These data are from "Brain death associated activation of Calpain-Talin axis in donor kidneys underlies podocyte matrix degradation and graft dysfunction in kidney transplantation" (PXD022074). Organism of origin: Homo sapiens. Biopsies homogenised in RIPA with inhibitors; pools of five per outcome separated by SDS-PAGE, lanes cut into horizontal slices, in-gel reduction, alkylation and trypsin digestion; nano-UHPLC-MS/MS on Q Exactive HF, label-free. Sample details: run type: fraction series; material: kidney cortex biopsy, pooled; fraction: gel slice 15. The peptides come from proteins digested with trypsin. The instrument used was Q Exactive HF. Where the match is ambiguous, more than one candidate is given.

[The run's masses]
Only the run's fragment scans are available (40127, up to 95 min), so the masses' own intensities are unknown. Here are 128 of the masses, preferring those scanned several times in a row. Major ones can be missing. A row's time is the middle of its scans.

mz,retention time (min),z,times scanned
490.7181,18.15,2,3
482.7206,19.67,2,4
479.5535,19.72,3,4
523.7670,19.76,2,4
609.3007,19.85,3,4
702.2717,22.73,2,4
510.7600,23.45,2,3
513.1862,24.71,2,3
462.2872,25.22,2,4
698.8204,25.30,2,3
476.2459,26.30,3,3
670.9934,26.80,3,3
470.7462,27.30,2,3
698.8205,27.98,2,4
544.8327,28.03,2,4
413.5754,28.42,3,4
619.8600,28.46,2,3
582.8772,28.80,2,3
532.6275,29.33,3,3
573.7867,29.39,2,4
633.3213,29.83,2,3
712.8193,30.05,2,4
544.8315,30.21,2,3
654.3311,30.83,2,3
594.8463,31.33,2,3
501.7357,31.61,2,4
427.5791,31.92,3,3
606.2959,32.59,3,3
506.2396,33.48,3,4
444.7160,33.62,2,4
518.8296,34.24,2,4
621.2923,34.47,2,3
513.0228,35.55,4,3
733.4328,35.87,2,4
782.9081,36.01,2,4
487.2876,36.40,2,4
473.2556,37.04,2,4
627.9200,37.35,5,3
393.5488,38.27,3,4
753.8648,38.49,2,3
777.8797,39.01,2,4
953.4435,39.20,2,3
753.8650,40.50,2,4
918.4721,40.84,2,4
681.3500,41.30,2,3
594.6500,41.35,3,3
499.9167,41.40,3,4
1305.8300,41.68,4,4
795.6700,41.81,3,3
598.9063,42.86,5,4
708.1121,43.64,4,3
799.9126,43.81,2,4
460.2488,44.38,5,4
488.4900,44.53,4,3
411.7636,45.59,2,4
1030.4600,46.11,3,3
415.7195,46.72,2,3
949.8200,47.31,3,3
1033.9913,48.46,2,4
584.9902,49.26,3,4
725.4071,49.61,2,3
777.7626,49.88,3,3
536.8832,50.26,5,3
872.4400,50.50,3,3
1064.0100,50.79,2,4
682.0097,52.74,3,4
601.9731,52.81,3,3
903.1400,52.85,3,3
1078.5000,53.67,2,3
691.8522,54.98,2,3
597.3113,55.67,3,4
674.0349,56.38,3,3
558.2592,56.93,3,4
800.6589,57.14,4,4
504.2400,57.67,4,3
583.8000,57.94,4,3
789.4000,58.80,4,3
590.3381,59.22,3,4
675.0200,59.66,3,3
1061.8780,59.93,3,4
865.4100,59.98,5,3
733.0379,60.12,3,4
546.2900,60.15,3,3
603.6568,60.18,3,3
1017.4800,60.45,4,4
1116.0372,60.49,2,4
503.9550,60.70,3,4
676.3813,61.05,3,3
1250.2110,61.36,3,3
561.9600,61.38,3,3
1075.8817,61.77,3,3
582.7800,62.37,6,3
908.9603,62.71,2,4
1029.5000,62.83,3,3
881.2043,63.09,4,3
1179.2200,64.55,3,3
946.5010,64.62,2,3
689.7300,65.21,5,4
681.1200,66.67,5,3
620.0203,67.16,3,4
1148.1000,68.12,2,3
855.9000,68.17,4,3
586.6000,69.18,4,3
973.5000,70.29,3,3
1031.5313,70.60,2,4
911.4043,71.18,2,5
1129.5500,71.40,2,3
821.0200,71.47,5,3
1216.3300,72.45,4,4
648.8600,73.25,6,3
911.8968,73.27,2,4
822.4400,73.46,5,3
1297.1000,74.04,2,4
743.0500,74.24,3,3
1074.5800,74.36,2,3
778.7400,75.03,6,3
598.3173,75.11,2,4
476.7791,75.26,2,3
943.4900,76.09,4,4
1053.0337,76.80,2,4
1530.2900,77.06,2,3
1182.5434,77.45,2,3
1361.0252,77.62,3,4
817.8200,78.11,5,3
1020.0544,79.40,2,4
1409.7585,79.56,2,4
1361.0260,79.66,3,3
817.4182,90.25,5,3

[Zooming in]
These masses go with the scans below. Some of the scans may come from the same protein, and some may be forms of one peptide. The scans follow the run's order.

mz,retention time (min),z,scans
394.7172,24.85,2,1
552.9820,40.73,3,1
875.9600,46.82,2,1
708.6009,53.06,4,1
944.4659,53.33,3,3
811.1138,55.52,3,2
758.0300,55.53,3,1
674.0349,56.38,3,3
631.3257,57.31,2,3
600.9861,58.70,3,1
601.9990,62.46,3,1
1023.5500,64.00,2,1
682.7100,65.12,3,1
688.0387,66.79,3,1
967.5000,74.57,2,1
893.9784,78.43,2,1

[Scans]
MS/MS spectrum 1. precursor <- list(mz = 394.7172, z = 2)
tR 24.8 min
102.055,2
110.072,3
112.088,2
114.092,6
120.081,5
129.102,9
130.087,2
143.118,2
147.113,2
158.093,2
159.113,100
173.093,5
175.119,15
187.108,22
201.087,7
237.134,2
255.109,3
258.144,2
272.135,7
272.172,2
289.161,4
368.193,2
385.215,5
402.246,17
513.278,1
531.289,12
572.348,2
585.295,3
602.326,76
Candidate: SVAEINR
How sure: firm
Protein: 2-Hydroxyacid oxidase 2 (HAO2, Q9NYQ3)
Marked peaks: E immonium at 102.06, R-NH3 immonium at 112.09, y1-NH3 at 158.09, a2 at 159.11, internal AE-CO at 173.09, y1 at 175.12, b2 at 187.11, internal AE at 201.09, b3 at 258.14, y2-NH3 at 272.14, y2 at 289.16, y3 at 402.25, y4-H2O at 513.28, y4 at 531.29, y5-NH3 at 585.30, y5 at 602.33

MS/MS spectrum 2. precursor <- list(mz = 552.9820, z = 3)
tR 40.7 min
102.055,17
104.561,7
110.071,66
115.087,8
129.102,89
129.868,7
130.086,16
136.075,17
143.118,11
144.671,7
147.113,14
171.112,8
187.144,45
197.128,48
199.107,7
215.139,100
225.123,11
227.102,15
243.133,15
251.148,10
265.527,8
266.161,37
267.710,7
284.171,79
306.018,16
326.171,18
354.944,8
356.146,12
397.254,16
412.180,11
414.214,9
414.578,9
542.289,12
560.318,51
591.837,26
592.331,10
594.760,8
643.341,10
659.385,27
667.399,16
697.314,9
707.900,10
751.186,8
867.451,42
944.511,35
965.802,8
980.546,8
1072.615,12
Candidate: ELTLQKGDIVYIHK
How sure: firm
Protein: Vinexin (SORBS3, O60504)
Marked peaks: a1 at 102.06, H immonium at 110.07, y1-H2O at 129.10, y1-NH3 at 130.09, Y immonium at 136.08, y1 at 147.11, a2 at 215.14, b2-H2O at 225.12, b2 at 243.13, internal IH at 251.15, y2-H2O at 266.16, y2 at 284.17, b3-H2O at 326.17, y3 at 397.25, internal YIH at 414.21, y4 at 560.32, y10-H2O²⁺ at 591.84, y10-NH3²⁺ at 592.33, y5 at 659.39, y12²⁺ at 707.90, b8-H2O at 867.45, y8 at 944.51, b9-H2O at 980.55, y9 at 1072.62

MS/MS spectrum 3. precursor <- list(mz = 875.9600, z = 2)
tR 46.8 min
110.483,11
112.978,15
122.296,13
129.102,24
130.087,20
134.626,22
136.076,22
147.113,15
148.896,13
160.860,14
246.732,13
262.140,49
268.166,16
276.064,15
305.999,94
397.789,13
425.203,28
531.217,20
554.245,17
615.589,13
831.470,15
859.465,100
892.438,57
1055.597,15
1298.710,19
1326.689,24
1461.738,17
Candidate: FAREEIIPVAAEYDK
How sure: good
Protein: Medium-chain specific acyl-CoA dehydrogenase, mitochondrial (ACADM, P11310)
Marked peaks: y1-H2O at 129.10, y1-NH3 at 130.09, Y immonium at 136.08, y1 at 147.11, y2 at 262.14, internal PVA at 268.17, y3 at 425.20, y4 at 554.25, a7 at 831.47, b7 at 859.47, y8 at 892.44, b9 at 1055.60, a12 at 1298.71, b12 at 1326.69

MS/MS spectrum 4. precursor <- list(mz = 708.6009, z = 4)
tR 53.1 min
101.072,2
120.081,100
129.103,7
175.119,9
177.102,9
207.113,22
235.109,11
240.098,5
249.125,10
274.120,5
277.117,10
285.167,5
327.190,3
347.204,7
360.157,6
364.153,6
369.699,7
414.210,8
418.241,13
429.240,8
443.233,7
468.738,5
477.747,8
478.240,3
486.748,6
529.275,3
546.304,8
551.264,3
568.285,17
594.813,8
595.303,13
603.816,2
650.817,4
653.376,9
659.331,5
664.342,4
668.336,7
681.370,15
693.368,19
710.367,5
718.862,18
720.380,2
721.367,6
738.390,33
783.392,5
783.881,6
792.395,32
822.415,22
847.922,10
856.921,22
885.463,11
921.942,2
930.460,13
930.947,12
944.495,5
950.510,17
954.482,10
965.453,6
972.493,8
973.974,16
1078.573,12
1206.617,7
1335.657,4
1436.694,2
Candidate: QREPGLGFSFEFTEQQKEFQATAR
How sure: firm
Protein: Medium-chain specific acyl-CoA dehydrogenase, mitochondrial (ACADM, P11310)
Marked peaks: a1 at 101.07, F immonium at 120.08, y1 at 175.12, internal FS-CO at 207.11, internal FS at 235.11, internal FT at 249.13, internal FE at 277.12, b2 at 285.17, y3 at 347.20, internal SFE at 364.15, b7²⁺ at 369.70, b3 at 414.21, y4 at 418.24, b8²⁺ at 443.23, b9-H2O²⁺ at 477.75, b9-NH3²⁺ at 478.24, b9²⁺ at 486.75, y5-NH3 at 529.28, y5 at 546.30, b5-NH3 at 551.26, b5 at 568.29, y10-H2O²⁺ at 594.81, y10-NH3²⁺ at 595.30, y10²⁺ at 603.82, a6 at 653.38, y11-H2O²⁺ at 659.33, b6-NH3 at 664.34, y11²⁺ at 668.34, b6 at 681.37, y6 at 693.37, y12²⁺ at 718.86, b7-H2O at 720.38, b7-NH3 at 721.37, b7 at 738.39, y13-H2O²⁺ at 783.39, y13-NH3²⁺ at 783.88, y13²⁺ at 792.40, y7 at 822.42, y14-H2O²⁺ at 847.92, y14²⁺ at 856.92, b8 at 885.46, y15-NH3²⁺ at 921.94, y15²⁺ at 930.46, a9 at 944.50, y8 at 950.51, b9-H2O at 954.48, y16-NH3²⁺ at 965.45, b9 at 972.49, y16²⁺ at 973.97, y9 at 1078.57, y10 at 1206.62, y11 at 1335.66

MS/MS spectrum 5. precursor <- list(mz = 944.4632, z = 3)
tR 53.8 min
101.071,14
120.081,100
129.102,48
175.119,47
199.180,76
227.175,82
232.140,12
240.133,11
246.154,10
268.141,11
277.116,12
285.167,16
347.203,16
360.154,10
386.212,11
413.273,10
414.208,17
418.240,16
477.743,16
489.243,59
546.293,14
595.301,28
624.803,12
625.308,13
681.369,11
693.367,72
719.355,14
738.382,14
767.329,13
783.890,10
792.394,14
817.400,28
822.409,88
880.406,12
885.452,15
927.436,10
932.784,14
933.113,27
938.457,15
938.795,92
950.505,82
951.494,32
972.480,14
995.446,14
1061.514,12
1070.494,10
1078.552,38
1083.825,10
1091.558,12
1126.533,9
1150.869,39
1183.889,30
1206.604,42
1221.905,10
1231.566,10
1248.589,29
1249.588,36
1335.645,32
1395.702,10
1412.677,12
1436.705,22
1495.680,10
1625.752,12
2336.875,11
Same neutral mass as scan 4, at another charge. Shared peaks include scan 4's y5, y6, y7, y8, y9, y10, y11 and y13²⁺.
Candidate: QREPGLGFSFEFTEQQKEFQATAR
How sure: firm
Protein: Medium-chain specific acyl-CoA dehydrogenase, mitochondrial (ACADM, P11310)
Marked peaks: a1 at 101.07, F immonium at 120.08, y1 at 175.12, y2 at 246.15, b2-NH3 at 268.14, internal FE at 277.12, b2 at 285.17, y3 at 347.20, a3 at 386.21, b3 at 414.21, y4 at 418.24, b9-H2O²⁺ at 477.74, y5 at 546.29, y10-NH3²⁺ at 595.30, b11²⁺ at 624.80, b11²⁺+i at 625.31, b6 at 681.37, y6 at 693.37, b7 at 738.38, y13-NH3²⁺ at 783.89, y13²⁺ at 792.39, y7 at 822.41, b8 at 885.45, prec-H2O³⁺ at 938.46, prec-NH3³⁺ at 938.80, y8 at 950.51, b9 at 972.48, b18-NH3²⁺ at 1061.51, y9 at 1078.55, y10 at 1206.60, b11-NH3 at 1231.57, b11 at 1248.59, b11+i at 1249.59, y11 at 1335.65, y12 at 1436.71, b14 at 1625.75

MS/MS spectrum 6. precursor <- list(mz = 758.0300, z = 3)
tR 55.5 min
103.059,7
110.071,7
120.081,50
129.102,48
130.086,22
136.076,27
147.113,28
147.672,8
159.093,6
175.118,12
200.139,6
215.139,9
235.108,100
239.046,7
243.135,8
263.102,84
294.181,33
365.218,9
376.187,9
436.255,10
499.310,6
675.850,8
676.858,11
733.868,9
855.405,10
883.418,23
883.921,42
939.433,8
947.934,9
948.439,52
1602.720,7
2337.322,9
Candidate: DFIEGGADDSITRDDN[+0.9840]IAAFK isolated at M+1
How sure: tentative
Close rivals: DFIEGGADDSITRDDNIAAFK isolated at M+2 (tentative)
A deamidated peptide is hard to tell from a heavier isotope of the unmodified one.
Protein: 2-Hydroxyacid oxidase 2 (HAO2, Q9NYQ3)
Marked peaks (best match): F immonium at 120.08, y1-H2O at 129.10, y1-NH3 at 130.09, y1 at 147.11, internal IT at 215.14, a2 at 235.11, internal IE at 243.14, b2 at 263.10, y2 at 294.18, y3 at 365.22, b3 at 376.19, y4 at 436.26, y13²⁺ at 733.87, y16²⁺ at 855.41, y17²⁺ at 883.92, y18-H2O²⁺ at 939.43, y18²⁺ at 948.44

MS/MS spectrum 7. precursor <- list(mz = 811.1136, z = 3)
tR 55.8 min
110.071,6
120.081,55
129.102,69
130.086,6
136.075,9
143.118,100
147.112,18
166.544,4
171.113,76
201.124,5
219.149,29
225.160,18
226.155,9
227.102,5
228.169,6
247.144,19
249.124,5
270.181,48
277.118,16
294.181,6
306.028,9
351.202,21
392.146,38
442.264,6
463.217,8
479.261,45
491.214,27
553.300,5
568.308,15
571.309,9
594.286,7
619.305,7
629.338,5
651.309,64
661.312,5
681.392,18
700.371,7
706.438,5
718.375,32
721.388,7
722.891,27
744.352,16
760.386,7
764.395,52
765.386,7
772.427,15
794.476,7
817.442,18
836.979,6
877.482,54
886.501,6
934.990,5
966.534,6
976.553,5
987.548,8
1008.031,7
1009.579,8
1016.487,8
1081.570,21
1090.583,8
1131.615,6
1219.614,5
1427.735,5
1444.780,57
Candidate: GIVFEDVKVPKENVLIGDGAGFK
How sure: firm
Protein: Medium-chain specific acyl-CoA dehydrogenase, mitochondrial (ACADM, P11310)
Marked peaks: F immonium at 120.08, y1-H2O at 129.10, y1-NH3 at 130.09, a2 at 143.12, y1 at 147.11, b2 at 171.11, internal VF-CO at 219.15, internal PK at 226.16, internal VK at 228.17, internal VF at 247.14, internal FE-CO at 249.12, b3 at 270.18, internal FE at 277.12, y2 at 294.18, y3 at 351.20, internal FED at 392.15, internal DVKV at 442.26, y5 at 479.26, internal VFED at 491.21, internal PKENV at 568.31, y6 at 594.29, y7 at 651.31, b6 at 661.31, internal PKENVL at 681.39, y20³⁺ at 721.39, y14²⁺ at 722.89, b7 at 760.39, y8 at 764.40, y15²⁺ at 772.43, y9 at 877.48, y10 at 976.55, b9 at 987.55, y19²⁺ at 1008.03, y20²⁺ at 1081.57, y11 at 1090.58, y12 at 1219.61, y14-NH3 at 1427.74, y14 at 1444.78

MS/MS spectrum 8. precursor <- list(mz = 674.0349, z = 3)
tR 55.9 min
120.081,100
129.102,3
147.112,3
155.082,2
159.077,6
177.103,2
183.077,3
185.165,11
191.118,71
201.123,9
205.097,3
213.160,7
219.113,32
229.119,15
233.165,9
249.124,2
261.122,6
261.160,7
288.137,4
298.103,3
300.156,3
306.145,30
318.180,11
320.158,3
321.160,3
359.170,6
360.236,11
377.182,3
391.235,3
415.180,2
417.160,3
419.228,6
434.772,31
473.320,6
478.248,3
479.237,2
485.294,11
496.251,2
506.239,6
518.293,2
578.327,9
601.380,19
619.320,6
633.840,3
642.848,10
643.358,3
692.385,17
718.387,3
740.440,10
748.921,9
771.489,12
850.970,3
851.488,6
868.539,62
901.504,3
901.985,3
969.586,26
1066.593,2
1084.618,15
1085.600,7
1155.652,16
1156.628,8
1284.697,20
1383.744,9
Candidate: AFTGFIVEADTPGIQIGRK
How sure: firm
Protein: Medium-chain specific acyl-CoA dehydrogenase, mitochondrial (ACADM, P11310)
Marked peaks: F immonium at 120.08, y1-H2O at 129.10, y1 at 147.11, internal PG at 155.08, internal TG at 159.08, internal GF-CO at 177.10, internal IV-CO at 185.17, a2 at 191.12, internal VE-CO at 201.12, internal GF at 205.10, internal IV at 213.16, b2 at 219.11, internal VE at 229.12, internal FI-CO at 233.17, internal FT at 249.12, internal FI at 261.16, internal VEA at 300.16, internal FTG at 306.15, internal GFI at 318.18, b3 at 320.16, b4-H2O at 359.17, y3 at 360.24, b4 at 377.18, internal VEAD at 415.18, internal EADT at 417.16, internal TGFI at 419.23, y8²⁺ at 434.77, y4 at 473.32, y9²⁺ at 485.29, b5-H2O at 506.24, y11²⁺ at 578.33, y5 at 601.38, b6-H2O at 619.32, y12-H2O²⁺ at 633.84, y12²⁺ at 642.85, y13²⁺ at 692.39, b7-H2O at 718.39, y14²⁺ at 748.92, y7 at 771.49, y16²⁺ at 850.97, y8 at 868.54, y17²⁺ at 901.50, y9 at 969.59, y10-H2O at 1066.59, y10 at 1084.62, y11 at 1155.65, y12 at 1284.70, y13 at 1383.74

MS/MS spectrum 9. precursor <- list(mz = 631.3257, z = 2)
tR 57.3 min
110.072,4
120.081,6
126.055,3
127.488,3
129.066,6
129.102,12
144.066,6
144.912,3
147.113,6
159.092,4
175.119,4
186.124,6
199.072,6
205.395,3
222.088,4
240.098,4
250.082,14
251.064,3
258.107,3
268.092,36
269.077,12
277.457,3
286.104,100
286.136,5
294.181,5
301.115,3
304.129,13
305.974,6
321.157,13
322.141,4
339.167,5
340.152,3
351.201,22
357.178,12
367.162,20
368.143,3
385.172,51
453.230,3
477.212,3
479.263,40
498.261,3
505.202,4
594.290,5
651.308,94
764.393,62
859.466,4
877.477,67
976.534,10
Relative to scan 7, this peptide measures about 1169.68 Da lighter. The peaks in common include that scan's y2, y3, y5, y6, y7, y8, y9 and y10.
Candidate: [+42.0106]-ENVLIGDGAGFK
How sure: fair
Protein: Medium-chain specific acyl-CoA dehydrogenase, mitochondrial (ACADM, P11310), if the peptide is right
Marked peaks: F immonium at 120.08, internal GA at 129.07, y1-H2O at 129.10, a1 at 144.07, y1 at 147.11, a2 at 258.11, b2-H2O at 268.09, b2-NH3 at 269.08, b2 at 286.10, y2 at 294.18, internal GDGA at 301.12, y3 at 351.20, a3 at 357.18, b3-H2O at 367.16, b3-NH3 at 368.14, b3 at 385.17, y5 at 479.26, b4 at 498.26, y6 at 594.29, y7 at 651.31, y8 at 764.39, y9-H2O at 859.47, y9 at 877.48, y10 at 976.53

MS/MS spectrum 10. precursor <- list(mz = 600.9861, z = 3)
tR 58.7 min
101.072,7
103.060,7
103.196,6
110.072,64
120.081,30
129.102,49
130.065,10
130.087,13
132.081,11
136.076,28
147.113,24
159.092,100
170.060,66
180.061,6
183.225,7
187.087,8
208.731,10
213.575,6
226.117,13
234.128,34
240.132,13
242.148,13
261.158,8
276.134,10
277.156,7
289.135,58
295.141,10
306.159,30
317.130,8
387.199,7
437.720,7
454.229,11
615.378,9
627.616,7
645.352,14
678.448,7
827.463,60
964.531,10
Candidate: WFQLYVHPDLQLNK
How sure: good
Protein: 2-Hydroxyacid oxidase 2 (HAO2, Q9NYQ3)
Marked peaks: Q immonium at 101.07, H immonium at 110.07, F immonium at 120.08, y1-H2O at 129.10, y1-NH3 at 130.09, Y immonium at 136.08, y1 at 147.11, W immonium at 159.09, y2 at 261.16, internal FQ at 276.13, internal LY at 277.16, a2 at 306.16, internal PDLQ at 454.23, y5 at 615.38, y7 at 827.46, y8 at 964.53

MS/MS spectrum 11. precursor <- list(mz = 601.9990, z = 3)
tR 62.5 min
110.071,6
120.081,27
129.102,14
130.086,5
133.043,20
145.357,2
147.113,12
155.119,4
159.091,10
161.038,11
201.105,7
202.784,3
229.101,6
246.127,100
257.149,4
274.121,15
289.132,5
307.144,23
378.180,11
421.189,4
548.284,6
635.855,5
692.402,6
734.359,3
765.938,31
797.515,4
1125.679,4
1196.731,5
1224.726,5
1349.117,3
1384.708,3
Candidate: C[+57.0215]IFLGRPILWGLAC[+57.0215]K
How sure: firm
Protein: 2-Hydroxyacid oxidase 2 (HAO2, Q9NYQ3)
Marked peaks: F immonium at 120.08, y1-H2O at 129.10, y1-NH3 at 130.09, a1 at 133.04, y1 at 147.11, W immonium at 159.09, a2 at 246.13, b2 at 274.12, y2-H2O at 289.13, y2 at 307.14, y3 at 378.18, b3 at 421.19, y5 at 548.28, y11²⁺ at 635.86, y12²⁺ at 692.40, y6 at 734.36, y13²⁺ at 765.94

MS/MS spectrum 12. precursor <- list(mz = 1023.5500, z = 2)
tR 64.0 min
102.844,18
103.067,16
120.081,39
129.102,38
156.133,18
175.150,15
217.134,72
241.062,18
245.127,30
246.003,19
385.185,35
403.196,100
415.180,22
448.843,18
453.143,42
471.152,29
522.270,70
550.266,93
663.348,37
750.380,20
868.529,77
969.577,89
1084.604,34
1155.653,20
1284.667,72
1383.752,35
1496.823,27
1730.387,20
Against scan 8, this peptide measures about 26.00 Da heavier. The peaks in common include that scan's y8, y9, y10, y11 and y13.
Candidate: [+26.0157]-AFTGFIVEADTPGIQIGRK
How sure: good
Protein: Medium-chain specific acyl-CoA dehydrogenase, mitochondrial (ACADM, P11310)
Marked peaks: F immonium at 120.08, y1-H2O at 129.10, a2 at 217.13, b2 at 245.13, b4-H2O at 385.19, b4 at 403.20, internal VEAD at 415.18, a5 at 522.27, b5 at 550.27, b6 at 663.35, y8 at 868.53, y9 at 969.58, y10 at 1084.60, y11 at 1155.65, y12 at 1284.67, y13 at 1383.75, y14 at 1496.82

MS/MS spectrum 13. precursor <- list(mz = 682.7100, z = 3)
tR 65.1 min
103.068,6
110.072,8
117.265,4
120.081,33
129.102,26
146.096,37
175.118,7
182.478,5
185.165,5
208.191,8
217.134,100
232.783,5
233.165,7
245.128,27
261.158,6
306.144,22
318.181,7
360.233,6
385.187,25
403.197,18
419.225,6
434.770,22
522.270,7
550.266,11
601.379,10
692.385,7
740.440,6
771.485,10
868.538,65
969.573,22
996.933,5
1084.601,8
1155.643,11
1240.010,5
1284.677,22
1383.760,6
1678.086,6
Same neutral mass as scan 12, at another charge. Recurring here: that scan's b4, b5, y8, y9, y10, y11, y12 and y13.
Candidate: [+26.0157]-AFTGFIVEADTPGIQIGRK
How sure: good
Protein: Medium-chain specific acyl-CoA dehydrogenase, mitochondrial (ACADM, P11310)
Marked peaks: F immonium at 120.08, y1-H2O at 129.10, a2 at 217.13, internal FI-CO at 233.17, b2 at 245.13, internal FI at 261.16, internal FTG at 306.14, a3 at 318.18, y3 at 360.23, b4-H2O at 385.19, b4 at 403.20, y8²⁺ at 434.77, a5 at 522.27, b5 at 550.27, y5 at 601.38, y13²⁺ at 692.39, y7 at 771.49, y8 at 868.54, y9 at 969.57, y10 at 1084.60, y11 at 1155.64, y12 at 1284.68, y13 at 1383.76

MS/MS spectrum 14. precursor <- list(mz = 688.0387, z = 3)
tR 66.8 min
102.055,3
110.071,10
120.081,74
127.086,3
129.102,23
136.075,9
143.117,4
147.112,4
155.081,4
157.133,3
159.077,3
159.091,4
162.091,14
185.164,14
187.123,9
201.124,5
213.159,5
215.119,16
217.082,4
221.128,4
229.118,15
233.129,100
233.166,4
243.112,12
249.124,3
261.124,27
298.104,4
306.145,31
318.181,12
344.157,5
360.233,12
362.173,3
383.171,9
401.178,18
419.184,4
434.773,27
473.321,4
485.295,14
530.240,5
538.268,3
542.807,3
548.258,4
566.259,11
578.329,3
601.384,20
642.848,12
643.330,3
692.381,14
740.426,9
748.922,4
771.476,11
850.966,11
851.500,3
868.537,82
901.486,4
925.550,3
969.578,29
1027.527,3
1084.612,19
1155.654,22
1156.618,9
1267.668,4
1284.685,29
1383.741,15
Compared with scan 8, the neutral mass is about 42.01 Da heavier. Shared peaks include scan 8's y11²⁺, y12, y12²⁺, y13, y13²⁺, y14²⁺, y16²⁺ and y17²⁺. Shifted by that mass: scan 8's b2 to 261.12, b3 to 362.17, b4 to 419.18.
Candidate: [+42.0106]-AFTGFIVEADTPGIQIGRK
How sure: good
Protein: Medium-chain specific acyl-CoA dehydrogenase, mitochondrial (ACADM, P11310)
Marked peaks: E immonium at 102.06, F immonium at 120.08, internal PG-CO at 127.09, y1-H2O at 129.10, y1 at 147.11, internal PG at 155.08, internal TG at 159.08, internal IV-CO at 185.16, internal VE-CO at 201.12, internal IV at 213.16, internal DT at 217.08, internal FT-CO at 221.13, internal VE at 229.12, a2 at 233.13, b2-H2O at 243.11, internal FT at 249.12, b2 at 261.12, internal FTG at 306.15, internal GFI at 318.18, b3-H2O at 344.16, y3 at 360.23, b3 at 362.17, b4-H2O at 401.18, b4 at 419.18, y8²⁺ at 434.77, y4 at 473.32, y9²⁺ at 485.30, a5 at 538.27, y10²⁺ at 542.81, b5-H2O at 548.26, b5 at 566.26, y11²⁺ at 578.33, y5 at 601.38, y12²⁺ at 642.85, y13²⁺ at 692.38, y14-NH3²⁺ at 740.43, y14²⁺ at 748.92, y7 at 771.48, y16²⁺ at 850.97, y8-NH3 at 851.50, y8 at 868.54, y17²⁺ at 901.49, y9 at 969.58, y10 at 1084.61, y11 at 1155.65, y12-NH3 at 1267.67, y12 at 1284.69, y13 at 1383.74

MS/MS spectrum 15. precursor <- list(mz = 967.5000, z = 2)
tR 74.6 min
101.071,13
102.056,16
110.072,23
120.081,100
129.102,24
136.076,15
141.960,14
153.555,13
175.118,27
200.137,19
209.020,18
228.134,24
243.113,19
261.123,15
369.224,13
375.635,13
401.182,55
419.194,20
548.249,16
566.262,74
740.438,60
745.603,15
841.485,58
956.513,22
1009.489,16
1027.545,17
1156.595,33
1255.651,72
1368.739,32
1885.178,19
Compared with scan 14, this peptide measures about 128.11 Da lighter. The peaks in common include that scan's b2, b4 and b5. Shifted by that mass: scan 14's y8 to 740.44 (y7 here), y9 to 841.49 (y8 here), y10 to 956.51 (y9 here), y11 to 1027.55 (y10 here), y12 to 1156.60 (y11 here).
Candidate: [+42.0106]-AFTGFIVEADTPGIQIGR
How sure: good
Protein: Medium-chain specific acyl-CoA dehydrogenase, mitochondrial (ACADM, P11310)
Marked peaks: Q immonium at 101.07, E immonium at 102.06, F immonium at 120.08, y1 at 175.12, b2-H2O at 243.11, b2 at 261.12, b4-H2O at 401.18, b4 at 419.19, b5-H2O at 548.25, b5 at 566.26, y7 at 740.44, y8 at 841.49, y9 at 956.51, y10 at 1027.55, y11 at 1156.60, y12 at 1255.65, y13 at 1368.74

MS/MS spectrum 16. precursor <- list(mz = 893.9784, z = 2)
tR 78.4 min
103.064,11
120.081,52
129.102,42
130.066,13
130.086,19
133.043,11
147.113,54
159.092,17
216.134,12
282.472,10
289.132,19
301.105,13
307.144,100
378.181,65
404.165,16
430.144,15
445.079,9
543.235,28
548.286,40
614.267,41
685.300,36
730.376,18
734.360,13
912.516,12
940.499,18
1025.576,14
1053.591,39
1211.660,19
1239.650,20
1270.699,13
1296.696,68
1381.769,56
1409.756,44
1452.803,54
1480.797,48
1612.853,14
Compared with scan 11, this peptide measures about 17.03 Da lighter. The peaks in common include scan 11's y1, y2, y3, y5 and y6. Moved by the same mass: scan 11's b3 to 404.17.
Candidate: C[+39.9949]IFLGRPILWGLAC[+57.0215]K
How sure: fair
Protein: 2-Hydroxyacid oxidase 2 (HAO2, Q9NYQ3), if the peptide is right
Marked peaks: F immonium at 120.08, y1-H2O at 129.10, y1-NH3 at 130.09, C(cam) immonium at 133.04, y1 at 147.11, W immonium at 159.09, y2-H2O at 289.13, y2 at 307.14, y3 at 378.18, b3 at 404.17, y5 at 548.29, b6 at 730.38, y6 at 734.36, a8 at 912.52, b8 at 940.50, b9 at 1053.59, b10 at 1239.65, y11 at 1270.70, b11 at 1296.70, b12 at 1409.76, b13 at 1480.80

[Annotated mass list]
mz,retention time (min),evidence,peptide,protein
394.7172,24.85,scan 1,SVAEINR,HAO2
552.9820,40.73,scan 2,ELTLQKGDIVYIHK,SORBS3
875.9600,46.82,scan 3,FAREEIIPVAAEYDK,ACADM
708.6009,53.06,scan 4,QREPGLGFSFEFTEQQKEFQATAR,ACADM
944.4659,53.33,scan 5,QREPGLGFSFEFTEQQKEFQATAR,ACADM
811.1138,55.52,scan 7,GIVFEDVKVPKENVLIGDGAGFK,ACADM
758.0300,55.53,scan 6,DFIEGGADDSITRDDN[+0.9840]IAAFK isolated at M+1 (uncertain),HAO2
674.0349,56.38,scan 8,AFTGFIVEADTPGIQIGRK,ACADM
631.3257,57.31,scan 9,[+42.0106]-ENVLIGDGAGFK (uncertain),"ACADM, if the peptide is right"
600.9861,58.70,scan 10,WFQLYVHPDLQLNK,HAO2
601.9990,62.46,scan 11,C[+57.0215]IFLGRPILWGLAC[+57.0215]K,HAO2
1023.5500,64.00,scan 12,[+26.0157]-AFTGFIVEADTPGIQIGRK,ACADM
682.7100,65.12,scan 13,[+26.0157]-AFTGFIVEADTPGIQIGRK,ACADM
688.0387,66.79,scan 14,[+42.0106]-AFTGFIVEADTPGIQIGRK,ACADM
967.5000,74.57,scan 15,[+42.0106]-AFTGFIVEADTPGIQIGR,ACADM
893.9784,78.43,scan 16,C[+39.9949]IFLGRPILWGLAC[+57.0215]K (uncertain),"HAO2, if the peptide is right"

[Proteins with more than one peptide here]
- Scans 1, 6, 10 and 11: 4 peptides of 2-Hydroxyacid oxidase 2 (HAO2, Q9NYQ3). These scans cover residues 23-43, 126-139, 296-310 and 337-343 of its 351 residues. Scan 16 may belong here too.
- Scans 3, 4, 5, 7, 8, 12, 13, 14 and 15: 5 peptides of Medium-chain specific acyl-CoA dehydrogenase, mitochondrial (ACADM, P11310). These scans cover residues 30-53, 55-69, 218-236 and 249-271 of its 421 residues. Scan 9 may belong here too.